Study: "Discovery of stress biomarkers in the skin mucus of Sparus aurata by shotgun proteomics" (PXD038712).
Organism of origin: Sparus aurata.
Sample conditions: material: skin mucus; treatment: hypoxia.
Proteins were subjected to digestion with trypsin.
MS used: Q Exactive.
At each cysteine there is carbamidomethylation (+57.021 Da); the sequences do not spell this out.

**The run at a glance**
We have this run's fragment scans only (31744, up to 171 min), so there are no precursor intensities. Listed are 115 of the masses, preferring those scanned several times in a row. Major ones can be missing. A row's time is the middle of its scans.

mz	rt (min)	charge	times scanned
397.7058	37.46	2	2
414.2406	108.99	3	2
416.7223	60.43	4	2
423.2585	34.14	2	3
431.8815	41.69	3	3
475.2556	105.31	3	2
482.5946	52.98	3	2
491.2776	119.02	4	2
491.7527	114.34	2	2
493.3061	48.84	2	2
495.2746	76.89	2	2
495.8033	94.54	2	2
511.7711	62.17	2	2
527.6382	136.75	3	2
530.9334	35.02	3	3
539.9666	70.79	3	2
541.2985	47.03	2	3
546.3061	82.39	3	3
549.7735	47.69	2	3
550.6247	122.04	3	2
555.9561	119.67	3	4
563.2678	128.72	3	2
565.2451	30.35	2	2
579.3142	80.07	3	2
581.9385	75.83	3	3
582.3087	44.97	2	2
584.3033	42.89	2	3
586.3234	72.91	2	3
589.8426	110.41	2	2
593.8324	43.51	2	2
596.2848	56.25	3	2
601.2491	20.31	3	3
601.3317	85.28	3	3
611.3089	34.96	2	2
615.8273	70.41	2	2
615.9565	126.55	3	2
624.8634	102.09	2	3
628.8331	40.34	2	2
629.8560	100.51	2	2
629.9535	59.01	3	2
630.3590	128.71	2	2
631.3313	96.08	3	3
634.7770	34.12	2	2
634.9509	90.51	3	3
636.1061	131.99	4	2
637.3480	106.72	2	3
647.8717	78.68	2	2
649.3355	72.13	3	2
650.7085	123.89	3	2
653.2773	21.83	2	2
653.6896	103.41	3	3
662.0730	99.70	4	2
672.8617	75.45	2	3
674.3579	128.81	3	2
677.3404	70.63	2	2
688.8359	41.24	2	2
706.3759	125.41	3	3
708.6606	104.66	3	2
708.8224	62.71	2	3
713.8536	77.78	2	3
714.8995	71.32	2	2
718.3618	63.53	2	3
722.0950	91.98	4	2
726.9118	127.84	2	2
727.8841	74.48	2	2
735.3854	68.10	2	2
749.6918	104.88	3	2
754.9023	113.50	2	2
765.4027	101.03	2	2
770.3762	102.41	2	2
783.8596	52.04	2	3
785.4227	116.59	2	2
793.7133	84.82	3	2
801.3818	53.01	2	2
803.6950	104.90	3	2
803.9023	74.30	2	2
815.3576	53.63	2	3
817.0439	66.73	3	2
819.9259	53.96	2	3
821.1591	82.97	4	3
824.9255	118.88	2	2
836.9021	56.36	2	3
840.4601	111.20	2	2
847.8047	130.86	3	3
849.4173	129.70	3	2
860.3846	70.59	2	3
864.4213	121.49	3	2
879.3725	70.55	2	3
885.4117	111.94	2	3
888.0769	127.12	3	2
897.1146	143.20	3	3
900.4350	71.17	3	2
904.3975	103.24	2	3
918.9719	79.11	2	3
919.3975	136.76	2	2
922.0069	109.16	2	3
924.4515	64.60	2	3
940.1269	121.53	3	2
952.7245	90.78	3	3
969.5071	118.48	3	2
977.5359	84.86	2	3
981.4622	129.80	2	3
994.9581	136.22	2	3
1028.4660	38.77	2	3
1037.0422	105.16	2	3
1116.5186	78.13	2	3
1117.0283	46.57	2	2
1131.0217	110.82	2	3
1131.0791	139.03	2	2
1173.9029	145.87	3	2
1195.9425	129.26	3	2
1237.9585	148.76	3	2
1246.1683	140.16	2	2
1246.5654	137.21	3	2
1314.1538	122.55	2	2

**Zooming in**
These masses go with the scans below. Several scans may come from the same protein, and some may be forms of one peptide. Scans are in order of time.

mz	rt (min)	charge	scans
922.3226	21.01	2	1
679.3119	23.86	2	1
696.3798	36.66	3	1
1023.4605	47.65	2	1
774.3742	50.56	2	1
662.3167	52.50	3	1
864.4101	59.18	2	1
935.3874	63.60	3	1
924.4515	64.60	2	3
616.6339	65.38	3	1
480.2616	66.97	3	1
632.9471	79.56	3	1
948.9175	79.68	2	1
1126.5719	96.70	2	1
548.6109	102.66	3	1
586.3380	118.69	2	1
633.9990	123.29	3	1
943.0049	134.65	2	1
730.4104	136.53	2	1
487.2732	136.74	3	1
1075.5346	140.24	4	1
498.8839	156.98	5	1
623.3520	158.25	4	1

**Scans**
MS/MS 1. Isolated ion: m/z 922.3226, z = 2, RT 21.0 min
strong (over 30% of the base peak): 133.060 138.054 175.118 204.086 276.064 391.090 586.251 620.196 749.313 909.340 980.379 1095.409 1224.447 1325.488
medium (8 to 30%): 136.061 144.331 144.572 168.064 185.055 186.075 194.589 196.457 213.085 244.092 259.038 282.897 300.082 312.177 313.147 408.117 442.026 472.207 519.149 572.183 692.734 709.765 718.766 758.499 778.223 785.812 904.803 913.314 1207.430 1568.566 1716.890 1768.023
Peak assignments: none made
Suggested sequence: no peptide assigned

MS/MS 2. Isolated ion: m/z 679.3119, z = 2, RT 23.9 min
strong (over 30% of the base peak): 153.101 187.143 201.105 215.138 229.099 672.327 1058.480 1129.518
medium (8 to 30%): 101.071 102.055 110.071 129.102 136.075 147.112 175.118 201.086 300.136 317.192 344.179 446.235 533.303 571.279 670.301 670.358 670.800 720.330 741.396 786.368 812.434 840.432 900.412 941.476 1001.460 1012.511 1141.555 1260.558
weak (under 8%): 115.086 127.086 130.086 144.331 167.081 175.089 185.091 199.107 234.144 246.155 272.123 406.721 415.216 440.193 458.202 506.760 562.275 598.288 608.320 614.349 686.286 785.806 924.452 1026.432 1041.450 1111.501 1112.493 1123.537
Peak assignments:
y1 +R: 175.118
y2 +A: 246.155
y3 +A: 317.192
y4 +E: 446.235
y6 +PE: 672.327
y7 +N: 786.368
y8 +N: 900.412
y9 +T: 1001.460
y10 +G: 1058.480
y11 +A: 1129.518
y12 +M: 1260.558
b2 +PM: 229.099
b3 +A: 300.136
b5 +GT: 458.202
b7 +NN: 686.286
y10-NH3: 1041.450
y11-H2O: 1111.501
y11-NH3: 1112.493
b5-H2O: 440.193
a2: 201.105
parent-H2O++: 670.301
parent-NH3++: 670.800
internal EA: 201.086
internal EAA: 272.123
Imm-E: 102.055
Suggested sequence: PMAGTNNPEEAAR
Chance of being right: 0.99
Protein: MAP7 domain containing 1 (MAP7D1, A0A671XEU6)

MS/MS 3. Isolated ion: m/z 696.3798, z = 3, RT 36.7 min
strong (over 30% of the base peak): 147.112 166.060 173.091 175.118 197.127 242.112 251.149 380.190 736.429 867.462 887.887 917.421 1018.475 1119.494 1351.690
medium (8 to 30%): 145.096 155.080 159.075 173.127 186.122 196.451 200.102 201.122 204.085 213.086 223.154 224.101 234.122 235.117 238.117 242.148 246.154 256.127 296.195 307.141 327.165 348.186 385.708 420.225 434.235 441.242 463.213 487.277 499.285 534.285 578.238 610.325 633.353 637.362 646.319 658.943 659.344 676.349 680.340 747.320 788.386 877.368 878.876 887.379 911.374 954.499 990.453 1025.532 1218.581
Peak assignments:
y1 +K: 147.112
y3++ +AA: 145.096
y6 +STG: 534.285
y7 +V: 633.353
y8++ +H: 385.708
y9 +P: 867.462
y9++: 434.235
y10 +S: 954.499
y11 +A: 1025.532
y15: 1351.690
y15++: 676.349
b2 +KG: 186.122
b5 +SPA: 441.242
b7 +PV: 637.362
b8 +V: 736.429
y2-NH3: 201.122
b3-NH3: 256.127
b11-H2O++: 487.277
internal GAA: 200.102
internal GSP-H2O: 224.101
internal GSP: 242.112
internal PVV: 296.195
internal PSAA: 327.165
Suggested sequence: KGSPAPVVPSAAASPHVSTGAAK
Chance of being right: 0.99
Protein: MAP7 domain containing 1 (MAP7D1, A0A671XEU6)

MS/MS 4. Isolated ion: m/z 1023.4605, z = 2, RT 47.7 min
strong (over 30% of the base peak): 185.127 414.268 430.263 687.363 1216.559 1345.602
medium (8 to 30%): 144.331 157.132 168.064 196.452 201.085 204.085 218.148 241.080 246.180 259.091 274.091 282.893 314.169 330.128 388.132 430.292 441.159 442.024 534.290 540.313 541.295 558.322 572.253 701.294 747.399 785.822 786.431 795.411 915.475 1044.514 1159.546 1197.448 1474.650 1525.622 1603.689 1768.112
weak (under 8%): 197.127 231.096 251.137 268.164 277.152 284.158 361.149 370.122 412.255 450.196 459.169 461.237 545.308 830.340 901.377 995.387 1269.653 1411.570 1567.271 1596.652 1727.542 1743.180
Peak assignments:
y2 +VK: 246.180
y4 +PS: 430.263
y5 +Q: 558.322
y6 +E: 687.363
y7 +V: 786.431
y8 +E: 915.475
y9 +E: 1044.514
y10 +D: 1159.546
y11 +G: 1216.559
y12 +E: 1345.602
y13 +E: 1474.650
y14 +E: 1603.689
b2 +LA: 185.127
b3 +E: 314.169
b5 +EE: 572.253
b6 +E: 701.294
b7 +E: 830.340
y4-H2O: 412.255
y5-H2O: 540.313
y5-NH3: 541.295
a2: 157.132
internal AE: 201.085
internal EE-CO: 231.096
internal EE-H2O: 241.080
internal EE: 259.091
internal PSV: 284.158
internal AEE: 330.128
internal EEE-H2O: 370.122
internal EEE: 388.132
internal AEEE: 459.169
Suggested sequence: LAEEEEEGDEEVEQPSVK
Chance of being right: 0.99
Protein: AT hook containing transcription factor 1 (ahctf1, A0A671UV45)

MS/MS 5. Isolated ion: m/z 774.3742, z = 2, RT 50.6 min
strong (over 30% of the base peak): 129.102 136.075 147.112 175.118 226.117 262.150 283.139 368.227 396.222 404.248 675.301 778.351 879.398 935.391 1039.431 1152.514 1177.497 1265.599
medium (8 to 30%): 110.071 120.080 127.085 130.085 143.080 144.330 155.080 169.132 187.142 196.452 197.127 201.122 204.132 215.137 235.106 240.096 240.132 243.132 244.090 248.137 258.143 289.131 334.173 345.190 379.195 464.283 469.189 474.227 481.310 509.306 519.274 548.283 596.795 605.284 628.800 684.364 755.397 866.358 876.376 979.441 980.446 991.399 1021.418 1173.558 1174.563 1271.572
Peak assignments:
y1 +K: 147.112
y4 +GTV: 404.248
y5 +D: 519.274
y8 +GSD: 778.351
y9 +T: 879.398
y10 +C: 1039.431
y11 +I: 1152.514
y12 +L: 1265.599
b2 +GP: 155.080
b3 +Q: 283.139
b4 +L: 396.222
b5 +I: 509.306
y1-H2O: 129.102
y1-NH3: 130.085
y10-H2O: 1021.418
b4-NH3: 379.195
a2: 127.085
a4: 368.227
a5: 481.310
internal GTV-H2O: 240.132
internal GTV: 258.143
Suggested sequence: GPQLICTGSDDGTVK
Chance of being right: 0.99
Protein: U5 small nuclear ribonucleoprotein 40 kDa protein (SNRNP40, A0A671U937)

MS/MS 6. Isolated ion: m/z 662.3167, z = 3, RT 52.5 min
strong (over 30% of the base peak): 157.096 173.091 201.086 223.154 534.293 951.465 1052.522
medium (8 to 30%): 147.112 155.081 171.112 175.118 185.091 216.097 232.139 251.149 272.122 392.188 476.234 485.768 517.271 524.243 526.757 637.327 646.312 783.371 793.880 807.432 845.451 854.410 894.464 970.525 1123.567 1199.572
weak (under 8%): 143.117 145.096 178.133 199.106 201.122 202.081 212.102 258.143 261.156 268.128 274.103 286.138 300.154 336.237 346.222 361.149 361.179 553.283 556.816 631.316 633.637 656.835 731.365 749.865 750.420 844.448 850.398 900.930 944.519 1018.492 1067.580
Peak assignments:
y1 +R: 175.118
y4 +ENV: 517.271
y5 +E: 646.312
y6 +H: 783.371
y6++: 392.188
y7 +A: 854.410
y8 +P: 951.465
y8++: 476.234
y9++ +T: 526.757
y10 +F: 1199.572
y11++ +L: 656.835
y13++ +GE: 749.865
y15++ +NS: 850.398
y16++ +T: 900.930
b2 +SP: 185.091
b3 +T: 286.138
b3-H2O: 268.128
a2: 157.096
a3: 258.143
internal SGE: 274.103
internal GEL: 300.154
Suggested sequence: SPTNSGELFTPAHEENVR
Chance of being right: 0.99
Protein: MAPK regulated corepressor interacting protein 1 (MCRIP1, A0A671YM05)

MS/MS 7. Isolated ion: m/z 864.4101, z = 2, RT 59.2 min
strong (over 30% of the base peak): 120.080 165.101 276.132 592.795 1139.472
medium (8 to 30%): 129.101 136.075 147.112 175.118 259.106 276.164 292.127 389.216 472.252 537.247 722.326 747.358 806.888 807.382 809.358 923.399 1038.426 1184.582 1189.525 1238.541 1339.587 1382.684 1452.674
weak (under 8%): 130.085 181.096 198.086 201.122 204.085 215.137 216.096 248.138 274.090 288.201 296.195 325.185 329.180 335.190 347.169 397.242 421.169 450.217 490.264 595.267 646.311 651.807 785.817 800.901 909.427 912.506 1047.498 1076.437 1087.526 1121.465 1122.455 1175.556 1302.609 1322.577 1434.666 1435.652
Peak assignments:
y1 +K: 147.112
y3 +ST: 335.190
y4 +D: 450.217
y5 +S: 537.247
y7 +GQ: 722.326
y8 +S: 809.358
y9 +N: 923.399
y10 +D: 1038.426
y11 +T: 1139.472
y12 +V: 1238.541
y13 +T: 1339.587
y14 +L: 1452.674
b2 +FQ: 276.132
b3 +L: 389.216
b4 +T: 490.264
y1-H2O: 129.101
y1-NH3: 130.085
y11-H2O: 1121.465
y11-NH3: 1122.455
y14-H2O: 1434.666
y14-NH3: 1435.652
b2-NH3: 259.106
b4-H2O: 472.252
a2: 248.138
internal QS-H2O: 198.086
internal TV: 201.122
internal LT: 215.137
internal QS: 216.096
Imm-F: 120.080
Suggested sequence: FQLTVTDNSGQSDSTK
Chance of being right: 0.99
Protein: Serine peptidase inhibitor, Kunitz type 1 a (spint1a, A0A671XD07)

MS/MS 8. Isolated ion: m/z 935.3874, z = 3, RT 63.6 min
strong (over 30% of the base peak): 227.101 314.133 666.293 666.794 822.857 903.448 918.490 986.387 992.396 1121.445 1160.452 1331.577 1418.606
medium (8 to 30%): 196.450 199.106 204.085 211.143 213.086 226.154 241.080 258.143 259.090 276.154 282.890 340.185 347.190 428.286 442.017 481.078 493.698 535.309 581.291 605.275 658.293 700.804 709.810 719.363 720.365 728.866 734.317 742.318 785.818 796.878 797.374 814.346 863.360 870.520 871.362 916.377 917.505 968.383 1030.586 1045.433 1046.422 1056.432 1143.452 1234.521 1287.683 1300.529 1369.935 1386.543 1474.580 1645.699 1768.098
Peak assignments:
y2 +EK: 276.154
y3 +A: 347.190
y5 +EE: 605.275
y6 +E: 734.317
y7 +E: 863.360
y8 +E: 992.396
y9 +E: 1121.445
y10 +L: 1234.521
y11 +P: 1331.577
y11++: 666.293
y12 +S: 1418.606
y12++: 709.810
y14++ +PE: 822.857
b6: 658.293
b8 +EE: 916.377
b9 +E: 1045.433
b10 +D: 1160.452
b12 +PE: 1386.543
b14++ +SP: 785.818
y2-H2O: 258.143
y12-H2O++: 700.804
y14-NH3++: 814.346
y15-H2O++: 871.362
internal PE-CO: 199.106
internal PL: 211.143
internal DP: 213.086
internal PK: 226.154
internal PE: 227.101
internal EE-H2O: 241.080
internal EE: 259.090
internal PES: 314.133
internal PLE: 340.185
internal PKEEEE: 742.318
y11++ M+1: 666.794
Suggested sequence: SSPKEEEEEDPESPLEEEEEEAEK
Chance of being right: 0.90
Protein: Nuclear casein kinase and cyclin-dependent kinase substrate 1a (NUCKS1, A0A671VQ58)

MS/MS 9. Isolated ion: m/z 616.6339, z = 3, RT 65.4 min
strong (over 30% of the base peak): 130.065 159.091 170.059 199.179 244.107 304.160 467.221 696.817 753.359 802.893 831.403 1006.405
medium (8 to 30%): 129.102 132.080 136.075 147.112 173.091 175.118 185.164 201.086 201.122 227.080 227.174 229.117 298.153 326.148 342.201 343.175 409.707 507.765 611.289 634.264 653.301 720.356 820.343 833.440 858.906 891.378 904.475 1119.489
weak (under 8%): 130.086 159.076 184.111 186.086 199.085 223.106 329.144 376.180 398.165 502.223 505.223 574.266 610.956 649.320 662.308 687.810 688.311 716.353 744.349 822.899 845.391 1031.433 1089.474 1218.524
Peak assignments:
y1 +R: 175.118
y2 +E: 304.160
y5 +TQE: 662.308
y6++ +R: 409.707
y7++ +D: 467.221
y9++ +VD: 574.266
y11++ +AS: 653.301
y12++ +S: 696.817
y13++ +I: 753.359
y14++ +V: 802.893
y15++ +G: 831.403
b2 +WG: 244.107
b3 +V: 343.175
y8-NH3: 1031.433
y12-H2O++: 687.810
y13-H2O++: 744.349
parent-NH3+++: 610.956
internal SA: 159.076
internal IS: 201.122
Imm-W: 159.091
parent-NH3+++ M+1: 611.289
y12-H2O++ M+1: 688.311
Suggested sequence: WGVISASVDDRTQEER
Chance of being right: 0.99
Protein: Glutamate--cysteine ligase (GCLC, A0A671YMF6)

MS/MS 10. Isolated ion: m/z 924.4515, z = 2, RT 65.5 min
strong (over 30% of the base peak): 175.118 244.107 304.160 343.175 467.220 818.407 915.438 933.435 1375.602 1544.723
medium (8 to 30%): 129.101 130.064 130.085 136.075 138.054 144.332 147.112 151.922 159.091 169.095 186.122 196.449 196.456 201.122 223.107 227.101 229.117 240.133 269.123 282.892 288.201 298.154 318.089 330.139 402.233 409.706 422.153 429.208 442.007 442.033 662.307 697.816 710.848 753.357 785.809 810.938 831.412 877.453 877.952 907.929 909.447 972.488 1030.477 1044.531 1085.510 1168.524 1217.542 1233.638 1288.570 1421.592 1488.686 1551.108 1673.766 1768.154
Same neutral mass as scan 9, at another charge and at about the same time. Recurring here: scan 9's b2, b3, y1, y2, y5 and y13++.
Peak assignments:
y1 +R: 175.118
y2 +E: 304.160
y5 +TQE: 662.307
y6 +R: 818.407
y7 +D: 933.435
y13++: 753.357
b2 +WG: 244.107
b3 +V: 343.175
b10: 1030.477
b14: 1544.723
b15 +E: 1673.766
y10-NH3: 1217.542
y11-NH3: 1288.570
y12-NH3: 1375.602
y13-NH3: 1488.686
parent-H2O++: 915.438
internal IS: 201.122
Imm-W: 159.091
Suggested sequence: WGVISASVDDRTQEER
Chance of being right: 0.99
Protein: Glutamate--cysteine ligase (GCLC, A0A671YMF6)

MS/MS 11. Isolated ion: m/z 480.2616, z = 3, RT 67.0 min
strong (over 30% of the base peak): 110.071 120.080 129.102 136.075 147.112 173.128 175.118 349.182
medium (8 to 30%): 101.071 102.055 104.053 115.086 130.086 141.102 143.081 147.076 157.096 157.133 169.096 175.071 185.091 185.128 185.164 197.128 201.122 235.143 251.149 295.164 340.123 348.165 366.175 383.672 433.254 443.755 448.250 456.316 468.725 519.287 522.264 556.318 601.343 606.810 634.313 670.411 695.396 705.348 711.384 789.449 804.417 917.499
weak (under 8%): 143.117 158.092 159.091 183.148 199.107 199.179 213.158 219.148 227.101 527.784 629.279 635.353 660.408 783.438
Peak assignments:
y1 +R: 175.118
y3 +SS: 349.182
y4 +V: 448.250
y5 +A: 519.287
y6 +D: 634.313
y7 +A: 705.348
y8 +V: 804.417
y9 +I: 917.499
y10++ +H: 527.784
b2 +GV: 157.096
b5 +EVH: 522.264
b6 +I: 635.353
y1-NH3: 158.092
a2: 129.102
internal EVH-H2O: 348.165
internal EVH: 366.175
Imm-E: 102.055
Imm-H: 110.071
Suggested sequence: GVEVHIVADAVSSR
Chance of being right: 0.99
Protein: Isochorismatase domain containing 2 (ISOC2, A0A671WEM9)

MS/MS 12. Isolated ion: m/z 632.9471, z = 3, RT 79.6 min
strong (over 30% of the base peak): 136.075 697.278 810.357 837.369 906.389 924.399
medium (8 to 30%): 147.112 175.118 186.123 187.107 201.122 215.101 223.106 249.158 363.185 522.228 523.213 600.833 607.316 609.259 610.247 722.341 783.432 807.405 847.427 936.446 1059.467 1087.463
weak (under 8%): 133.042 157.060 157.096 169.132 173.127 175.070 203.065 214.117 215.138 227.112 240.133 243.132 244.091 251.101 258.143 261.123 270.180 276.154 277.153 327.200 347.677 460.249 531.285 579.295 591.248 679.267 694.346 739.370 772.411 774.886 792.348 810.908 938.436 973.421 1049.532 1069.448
Peak assignments:
y1 +K: 147.112
y2 +E: 276.154
y3 +S: 363.185
y4 +C: 523.213
y5 +S: 610.247
y6 +S: 697.278
y7 +L: 810.357
y8 +Y: 973.421
b4: 522.228
b5 +S: 609.259
b6 +I: 722.341
b7 +D: 837.369
b8 +S: 924.399
b9 +Y: 1087.463
y2-H2O: 258.143
y6-H2O: 679.267
y7-H2O: 792.348
b2-NH3: 227.112
b5-H2O: 591.248
b8-H2O: 906.389
b9-H2O: 1069.448
a6: 694.346
a9: 1059.467
internal SS-H2O: 157.060
internal SI-CO: 173.127
internal SS: 175.070
internal SI: 201.122
internal DS: 203.065
internal SY-CO: 223.106
internal YL-CO: 249.158
internal SY: 251.101
internal YL: 277.153
Imm-C(cam): 133.042
Imm-Y: 136.075
Suggested sequence: SRYDSIDSYLSSCSEK
Chance of being right: 0.99
Protein: Glutamate--cysteine ligase (GCLC, A0A671YMF6)

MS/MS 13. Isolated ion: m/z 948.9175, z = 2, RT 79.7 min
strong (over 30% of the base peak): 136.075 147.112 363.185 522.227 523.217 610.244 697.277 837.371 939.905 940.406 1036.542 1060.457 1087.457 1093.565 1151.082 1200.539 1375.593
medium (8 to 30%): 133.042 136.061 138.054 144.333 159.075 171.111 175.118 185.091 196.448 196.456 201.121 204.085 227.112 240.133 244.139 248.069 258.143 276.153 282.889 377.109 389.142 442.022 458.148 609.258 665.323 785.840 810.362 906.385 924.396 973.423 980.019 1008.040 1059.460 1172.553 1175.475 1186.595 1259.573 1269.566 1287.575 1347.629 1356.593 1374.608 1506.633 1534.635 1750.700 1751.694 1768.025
The same neutral mass as scan 12, in a different charge state and at about the same time. Recurring here: that scan's y1, y2, y3, y4, y5, y6, y7 and y8.
Peak assignments:
y1 +K: 147.112
y2 +E: 276.153
y3 +S: 363.185
y4 +C: 523.217
y5 +S: 610.244
y6 +S: 697.277
y7 +L: 810.362
y8 +Y: 973.423
y9 +S: 1060.457
y10 +D: 1175.475
y12 +SI: 1375.593
b2 +SR: 244.139
b4 +YD: 522.227
b5 +S: 609.258
b7 +ID: 837.371
b8 +S: 924.396
b9 +Y: 1087.457
b10 +L: 1200.539
b11 +S: 1287.575
b12 +S: 1374.608
b13 +C: 1534.635
b15 +SE: 1750.700
y2-H2O: 258.143
b2-NH3: 227.112
b8-H2O: 906.385
b11-H2O: 1269.566
b12-H2O: 1356.593
a9: 1059.460
a10: 1172.553
a11: 1259.573
a13: 1506.633
parent-H2O++: 939.905
parent-NH3++: 940.406
internal SI: 201.121
internal SC: 248.069
internal CSE: 377.109
Imm-C(cam): 133.042
Imm-Y: 136.075
b15 M+1: 1751.694
Suggested sequence: SRYDSIDSYLSSCSEK
Chance of being right: 0.99
Protein: Glutamate--cysteine ligase (GCLC, A0A671YMF6)

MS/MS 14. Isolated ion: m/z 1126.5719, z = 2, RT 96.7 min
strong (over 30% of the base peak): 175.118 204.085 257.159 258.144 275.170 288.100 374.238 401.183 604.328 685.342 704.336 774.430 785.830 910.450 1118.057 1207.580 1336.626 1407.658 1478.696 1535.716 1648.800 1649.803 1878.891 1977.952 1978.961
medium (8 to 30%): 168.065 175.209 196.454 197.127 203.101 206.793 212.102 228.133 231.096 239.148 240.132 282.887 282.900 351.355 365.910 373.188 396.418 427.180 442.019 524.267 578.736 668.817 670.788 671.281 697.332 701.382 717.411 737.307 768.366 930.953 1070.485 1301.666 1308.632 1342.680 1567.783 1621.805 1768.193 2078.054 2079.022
Peak assignments:
y2 +QK: 275.170
y3 +V: 374.238
y5 +TE: 604.328
y6 +L: 717.411
y7 +G: 774.430
y13: 1342.680
y15 +PQ: 1567.783
b2 +(ac)-MN: 288.100
b3 +L: 401.183
b5 +QR: 685.342
b7 +PQ: 910.450
b10 +PAE: 1207.580
b11 +E: 1336.626
b11++: 668.817
b12 +A: 1407.658
b12++: 704.336
b13 +A: 1478.696
b14 +G: 1535.716
b14++: 768.366
b15 +L: 1648.800
b17 +TE: 1878.891
b18 +V: 1977.952
y2-H2O: 257.159
y2-NH3: 258.144
b17-H2O++: 930.953
a3: 373.188
a11: 1308.632
parent-NH3++: 1118.057
internal TE-CO: 203.101
internal NL: 228.133
internal TE: 231.096
internal PAEE: 427.180
b15 M+1: 1649.803
b18 M+1: 1978.961
Suggested sequence: (ac)-MNLQRPQPAEEAAGLTEVQK
Chance of being right: 0.99
Protein: NACHT domain-containing protein (LOC115569878, A0A671WZN5)

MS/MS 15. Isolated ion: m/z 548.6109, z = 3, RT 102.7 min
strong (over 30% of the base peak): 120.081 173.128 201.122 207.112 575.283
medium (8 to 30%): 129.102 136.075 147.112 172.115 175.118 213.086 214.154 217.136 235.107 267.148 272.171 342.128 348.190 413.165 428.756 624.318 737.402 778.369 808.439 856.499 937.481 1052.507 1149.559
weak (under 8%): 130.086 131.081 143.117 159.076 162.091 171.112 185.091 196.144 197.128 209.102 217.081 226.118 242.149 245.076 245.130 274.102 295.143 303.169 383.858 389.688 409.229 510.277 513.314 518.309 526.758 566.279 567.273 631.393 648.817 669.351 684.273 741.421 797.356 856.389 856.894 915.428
Peak assignments:
y1 +R: 175.118
y2 +P: 272.171
y3 +H: 409.229
y4 +T: 510.277
y5 +N: 624.318
y6 +I: 737.402
y7 +A: 808.439
y8 +E: 937.481
y9 +D: 1052.507
y9++: 526.758
y10 +P: 1149.559
y10++: 575.283
y11++ +F: 648.817
b2 +SL: 201.122
b3 +F: 348.190
y10-H2O++: 566.279
a2: 173.128
internal PD-CO: 185.091
internal PD: 213.086
internal DE-CO: 217.081
internal DE: 245.076
internal FF-CO: 267.148
internal FF: 295.143
internal PDE: 342.128
internal PDEA: 413.165
Imm-F: 120.081
Suggested sequence: SLFFPDEAINTHPR
Chance of being right: 0.99
Protein: Glutamate--cysteine ligase (GCLC, A0A671YMF6)

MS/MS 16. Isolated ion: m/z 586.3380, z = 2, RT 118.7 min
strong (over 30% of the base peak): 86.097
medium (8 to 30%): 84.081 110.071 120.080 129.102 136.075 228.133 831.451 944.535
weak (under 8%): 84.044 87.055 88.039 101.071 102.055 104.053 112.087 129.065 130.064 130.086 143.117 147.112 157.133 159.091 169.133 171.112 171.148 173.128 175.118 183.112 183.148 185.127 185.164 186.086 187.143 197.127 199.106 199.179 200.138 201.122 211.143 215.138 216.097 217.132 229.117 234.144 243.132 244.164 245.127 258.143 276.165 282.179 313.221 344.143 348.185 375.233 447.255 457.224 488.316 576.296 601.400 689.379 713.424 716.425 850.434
Peak assignments:
y1 +R: 175.118
y2 +T: 276.165
y3 +V: 375.233
y4 +I: 488.316
y5 +L: 601.400
y6 +D: 716.425
y7 +D: 831.451
y8 +I: 944.535
b3 +GGI: 228.133
a2: 87.055
a3: 200.138
internal GI-CO: 143.117
internal GI: 171.112
internal VT-CO: 173.128
internal VT-H2O: 183.112
internal VT: 201.122
internal ID: 229.117
internal IDD: 344.143
internal IIDD: 457.224
Imm-L/I: 86.097
Imm-D: 88.039
Imm-R-NH3: 112.087
Suggested sequence: GGIIDDLIVTR
Chance of being right: 0.99
Protein: Aminomethyltransferase (AMT, A0A671YXI7)

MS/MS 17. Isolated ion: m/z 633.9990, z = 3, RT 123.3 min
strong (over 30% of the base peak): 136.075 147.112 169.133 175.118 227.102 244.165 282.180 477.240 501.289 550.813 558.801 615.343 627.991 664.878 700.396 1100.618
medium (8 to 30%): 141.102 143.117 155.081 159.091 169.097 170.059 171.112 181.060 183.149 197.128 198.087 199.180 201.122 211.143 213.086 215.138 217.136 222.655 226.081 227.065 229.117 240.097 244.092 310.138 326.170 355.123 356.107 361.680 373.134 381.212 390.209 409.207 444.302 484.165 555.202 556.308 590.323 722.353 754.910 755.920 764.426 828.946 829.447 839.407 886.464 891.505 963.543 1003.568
Peak assignments:
y1 +R: 175.118
y3 +LR: 444.302
y3++: 222.655
y8++: 501.289
y9++ +D: 558.801
y10++ +L: 615.343
y11++ +V: 664.878
y12++ +A: 700.396
y13++ +Q: 764.426
y14++ +E: 828.946
y15++ +D: 886.464
b2 +QD: 244.092
b3 +E: 373.134
b2-H2O: 226.081
b2-NH3: 227.065
b3-H2O: 355.123
b3-NH3: 356.107
b4-NH3: 484.165
b5-NH3: 555.202
parent-H2O+++: 627.991
internal AV-CO: 143.117
internal AV: 171.112
internal SL: 201.122
internal LD: 229.117
y14++ M+1: 829.447
Suggested sequence: QDEQAVLDSLELDLRR
Chance of being right: 0.99
Protein: Si:dkey-219e21.4 (si:dkey-219e21.4, A0A671XPJ2)

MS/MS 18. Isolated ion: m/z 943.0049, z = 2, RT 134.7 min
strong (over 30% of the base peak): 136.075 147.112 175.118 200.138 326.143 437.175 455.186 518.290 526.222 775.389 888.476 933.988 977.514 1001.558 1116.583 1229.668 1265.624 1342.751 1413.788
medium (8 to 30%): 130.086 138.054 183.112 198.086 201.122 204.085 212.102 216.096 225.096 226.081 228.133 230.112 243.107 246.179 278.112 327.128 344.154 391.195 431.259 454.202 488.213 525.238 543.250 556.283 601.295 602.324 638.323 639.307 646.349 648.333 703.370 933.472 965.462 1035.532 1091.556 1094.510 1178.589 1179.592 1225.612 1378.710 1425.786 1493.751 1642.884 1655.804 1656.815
Peak assignments:
y1 +K: 147.112
y2 +V: 246.179
y4 +GQ: 431.259
y5 +S: 518.290
y6 +Q: 646.349
y7 +E: 775.389
y8 +L: 888.476
y9 +L: 1001.558
y10 +D: 1116.583
y11 +L: 1229.668
y12 +I: 1342.751
y13 +A: 1413.788
y15 +TQ: 1642.884
b2 +QN: 243.107
b3 +T: 344.154
b5 +QA: 543.250
y1-NH3: 130.086
b2-H2O: 225.096
b2-NH3: 226.081
b3-H2O: 326.143
b3-NH3: 327.128
b4-H2O: 454.202
b4-NH3: 455.186
b5-H2O: 525.238
b5-NH3: 526.222
b6-H2O: 638.323
b6-NH3: 639.307
b14-H2O: 1493.751
parent-H2O++: 933.988
internal NT-H2O: 198.086
internal QV-CO: 200.138
internal TQ-H2O: 212.102
internal NT: 216.096
internal QV: 228.133
internal TQ: 230.112
Suggested sequence: QNTQAILDLLEQSGQVK
Chance of being right: 0.99
Protein: Gasdermin Eb (GSDME, A0A671UVK0)

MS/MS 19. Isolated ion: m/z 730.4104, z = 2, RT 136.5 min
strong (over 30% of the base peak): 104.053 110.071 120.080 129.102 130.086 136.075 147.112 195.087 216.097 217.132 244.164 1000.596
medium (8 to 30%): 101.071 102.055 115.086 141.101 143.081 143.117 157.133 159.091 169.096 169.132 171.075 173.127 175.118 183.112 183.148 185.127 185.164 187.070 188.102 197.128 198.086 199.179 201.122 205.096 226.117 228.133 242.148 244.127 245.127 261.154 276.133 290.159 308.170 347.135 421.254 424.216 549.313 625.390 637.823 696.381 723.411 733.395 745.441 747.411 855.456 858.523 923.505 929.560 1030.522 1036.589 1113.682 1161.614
Peak assignments:
y1 +K: 147.112
y2 +N: 261.154
y3 +Y: 424.216
b2 +HG: 195.087
b3 +I: 308.170
b4 +I: 421.254
b5 +Q: 549.313
b6 +F: 696.381
b8 +LN: 923.505
b9 +I: 1036.589
y1-H2O: 129.102
y1-NH3: 130.086
y2-NH3: 244.127
b3-H2O: 290.159
Imm-Q: 101.071
Imm-H: 110.071
Imm-F: 120.080
Imm-Y: 136.075
Suggested sequence: HGIIQFLNIYNK
Chance of being right: 0.90
Protein: Glutamate--cysteine ligase (GCLC, A0A671YMF6)

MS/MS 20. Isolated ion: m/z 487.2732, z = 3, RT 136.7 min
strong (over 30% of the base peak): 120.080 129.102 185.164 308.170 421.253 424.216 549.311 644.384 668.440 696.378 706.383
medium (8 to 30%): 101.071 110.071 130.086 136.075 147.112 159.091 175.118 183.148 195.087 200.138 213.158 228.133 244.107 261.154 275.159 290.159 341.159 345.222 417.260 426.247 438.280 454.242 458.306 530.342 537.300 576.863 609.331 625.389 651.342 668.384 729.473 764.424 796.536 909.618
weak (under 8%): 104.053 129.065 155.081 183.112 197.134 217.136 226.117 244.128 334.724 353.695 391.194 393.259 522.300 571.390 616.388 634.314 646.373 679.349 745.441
Same neutral mass as scan 19, in a different charge state and at about the same time. Shared peaks include that scan's b2, b3, b4, b5, b6, y1, y2 and y3.
Peak assignments:
y1 +K: 147.112
y2 +N: 261.154
y3 +Y: 424.216
y4 +I: 537.300
y5 +N: 651.342
y6 +L: 764.424
b2 +HG: 195.087
b3 +I: 308.170
b4 +I: 421.253
b5 +Q: 549.311
b5++: 275.159
b6 +F: 696.378
y1-H2O: 129.102
y1-NH3: 130.086
y2-NH3: 244.128
y5-NH3: 634.314
b3-H2O: 290.159
b6-NH3: 679.349
a4: 393.259
a6: 668.384
internal LN-CO: 200.138
internal LN: 228.133
internal NIY: 391.194
Imm-Q: 101.071
Imm-H: 110.071
Imm-F: 120.080
Imm-Y: 136.075
Suggested sequence: HGIIQFLNIYNK
Chance of being right: 0.99
Protein: Glutamate--cysteine ligase (GCLC, A0A671YMF6)
Probably mixed in: LVPGWIKPIIIGR, charge 3, m/z 487.98; its peaks: y1 175.118, b2 213.158, y3 345.222, y4 458.306, y5 571.390, y6 668.440, y7 796.536, y8 909.618

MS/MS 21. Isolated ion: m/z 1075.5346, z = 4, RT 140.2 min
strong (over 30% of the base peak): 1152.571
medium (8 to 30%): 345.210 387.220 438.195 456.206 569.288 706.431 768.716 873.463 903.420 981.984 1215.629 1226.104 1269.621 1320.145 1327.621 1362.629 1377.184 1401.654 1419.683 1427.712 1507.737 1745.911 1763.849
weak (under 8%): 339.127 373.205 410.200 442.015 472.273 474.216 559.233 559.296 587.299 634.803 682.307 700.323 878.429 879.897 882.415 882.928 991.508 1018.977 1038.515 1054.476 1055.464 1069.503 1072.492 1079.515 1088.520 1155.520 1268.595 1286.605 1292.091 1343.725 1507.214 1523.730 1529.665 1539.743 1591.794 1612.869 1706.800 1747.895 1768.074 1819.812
Peak assignments:
y4: 472.273
y10: 1215.629
y11 +K: 1343.725
y15: 1745.911
y15++: 873.463
y17++ +GC: 981.984
y20++ +PML: 1152.571
y20+++: 768.716
y21++ +F: 1226.104
y22++ +S: 1269.621
y23++ +T: 1320.145
y26++ +CTI: 1507.214
b5: 474.216
b6 +L: 587.299
b10: 1072.492
b12 +TL: 1286.605
b5-H2O: 456.206
b6-H2O: 569.288
b10-H2O: 1054.476
b10-NH3: 1055.464
b11-H2O: 1155.520
b12-H2O: 1268.595
internal SSVL: 387.220
internal PMLGC: 559.233
Suggested sequence: EASSVLNQNETLCTITSFPMLGCPGFTKPEYRPTPVEK
Chance of being right: 0.90
Protein: Glutamate--cysteine ligase (GCLC, A0A671YMF6)

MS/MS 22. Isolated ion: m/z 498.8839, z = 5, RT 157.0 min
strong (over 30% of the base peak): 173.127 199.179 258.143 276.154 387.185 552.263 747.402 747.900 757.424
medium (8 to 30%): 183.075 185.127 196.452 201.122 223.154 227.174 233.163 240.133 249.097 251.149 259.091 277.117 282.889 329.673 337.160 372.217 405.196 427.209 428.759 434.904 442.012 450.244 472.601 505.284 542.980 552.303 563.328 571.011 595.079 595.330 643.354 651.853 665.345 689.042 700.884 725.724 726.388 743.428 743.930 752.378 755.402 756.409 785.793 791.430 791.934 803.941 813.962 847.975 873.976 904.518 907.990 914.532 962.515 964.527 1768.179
Peak assignments:
y2 +EK: 276.154
y3 +E: 405.196
y4 +F: 552.263
y5 +I: 665.345
y6 +S: 752.378
y8 +PL: 962.515
y12++: 747.402
y13++ +L: 803.941
y15++ +AH: 907.990
y16++ +I: 964.527
y16+++: 643.354
y17+++ +H: 689.042
y19+++ +AQ: 755.402
b2 +LL: 227.174
b5 +AQH: 563.328
y2-H2O: 258.143
y3-H2O: 387.185
b16-H2O++: 904.518
a2: 199.179
internal LS-CO: 173.127
internal LA: 185.127
internal LS: 201.122
internal HI-CO: 223.154
internal HI: 251.149
internal EE: 259.091
internal FE: 277.117
internal AQH: 337.160
internal LAQH: 450.244
y12++ M+1: 747.900
Suggested sequence: LLAQHIAHLFIRDPLSIFEEK
Chance of being right: 0.99
Protein: Glutamate--cysteine ligase (GCLC, A0A671YMF6)

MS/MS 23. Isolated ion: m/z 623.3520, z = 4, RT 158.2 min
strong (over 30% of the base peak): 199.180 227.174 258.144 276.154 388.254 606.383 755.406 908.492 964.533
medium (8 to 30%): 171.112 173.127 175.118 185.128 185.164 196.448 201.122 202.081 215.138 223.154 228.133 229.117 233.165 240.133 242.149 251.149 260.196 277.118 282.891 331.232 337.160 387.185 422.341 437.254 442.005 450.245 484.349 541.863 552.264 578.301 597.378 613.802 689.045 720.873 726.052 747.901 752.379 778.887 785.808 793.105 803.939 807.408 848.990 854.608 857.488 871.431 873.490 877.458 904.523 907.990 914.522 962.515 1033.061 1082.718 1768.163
Same neutral mass as scan 22, in a different charge state. Shared peaks include scan 22's y4, y6, y8, y13++, y15++, y16++, y17+++ and y19+++.
Peak assignments:
y2 +EK: 276.154
y4 +FE: 552.264
y6 +SI: 752.379
y8 +PL: 962.515
y13++: 803.939
y15++ +AH: 907.990
y16++ +I: 964.533
y17++ +H: 1033.061
y17+++: 689.045
y19+++ +AQ: 755.406
y20+++ +L: 793.105
b2 +LL: 227.174
y2-H2O: 258.144
y3-H2O: 387.185
b16-H2O++: 904.523
a2: 199.180
internal AQH: 337.160
internal LAQH: 450.245
y15++ M+1: 908.492
Suggested sequence: LLAQHIAHLFIRDPLSIFEEK
Chance of being right: 0.99
Protein: Glutamate--cysteine ligase (GCLC, A0A671YMF6)

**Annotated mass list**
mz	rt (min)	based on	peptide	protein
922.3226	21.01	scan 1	unassigned	-
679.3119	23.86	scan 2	PMAGTNNPEEAAR	MAP7D1
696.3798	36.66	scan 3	KGSPAPVVPSAAASPHVSTGAAK	MAP7D1
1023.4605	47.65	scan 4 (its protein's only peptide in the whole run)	LAEEEEEGDEEVEQPSVK	ahctf1 (rests on one peptide)
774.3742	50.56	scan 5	GPQLICTGSDDGTVK	SNRNP40
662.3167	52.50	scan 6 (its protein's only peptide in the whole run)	SPTNSGELFTPAHEENVR	MCRIP1 (rests on one peptide)
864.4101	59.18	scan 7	FQLTVTDNSGQSDSTK	spint1a
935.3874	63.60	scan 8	SSPKEEEEEDPESPLEEEEEEAEK	NUCKS1
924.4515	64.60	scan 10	WGVISASVDDRTQEER	GCLC
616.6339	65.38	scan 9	WGVISASVDDRTQEER	GCLC
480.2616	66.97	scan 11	GVEVHIVADAVSSR	ISOC2
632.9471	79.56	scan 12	SRYDSIDSYLSSCSEK	GCLC
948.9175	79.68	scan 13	SRYDSIDSYLSSCSEK	GCLC
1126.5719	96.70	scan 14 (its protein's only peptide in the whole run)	(ac)-MNLQRPQPAEEAAGLTEVQK	NACHT domain-containing protein (A0A671WZN5) (rests on one peptide)
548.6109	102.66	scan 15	SLFFPDEAINTHPR	GCLC
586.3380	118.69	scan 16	GGIIDDLIVTR	AMT
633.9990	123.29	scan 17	QDEQAVLDSLELDLRR	si:dkey-219e21.4
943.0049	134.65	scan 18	QNTQAILDLLEQSGQVK	GSDME
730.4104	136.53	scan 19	HGIIQFLNIYNK	GCLC
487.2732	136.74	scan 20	HGIIQFLNIYNK	GCLC
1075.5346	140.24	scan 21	EASSVLNQNETLCTITSFPMLGCPGFTKPEYRPTPVEK	GCLC
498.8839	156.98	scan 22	LLAQHIAHLFIRDPLSIFEEK	GCLC
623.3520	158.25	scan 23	LLAQHIAHLFIRDPLSIFEEK	GCLC

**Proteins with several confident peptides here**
- Scans 2 and 3: 2 peptides of MAP7 domain containing 1 (MAP7D1, A0A671XEU6). These scans cover residues 455-477 and 503-515 of its 785 residues.
- Scans 9, 10, 12, 13, 15, 19, 20, 21, 22 and 23: 6 peptides of Glutamate--cysteine ligase (GCLC, A0A671YMF6). These scans cover residues 25-36, 130-167, 172-185, 298-313, 328-343 and 367-387 of its 624 residues.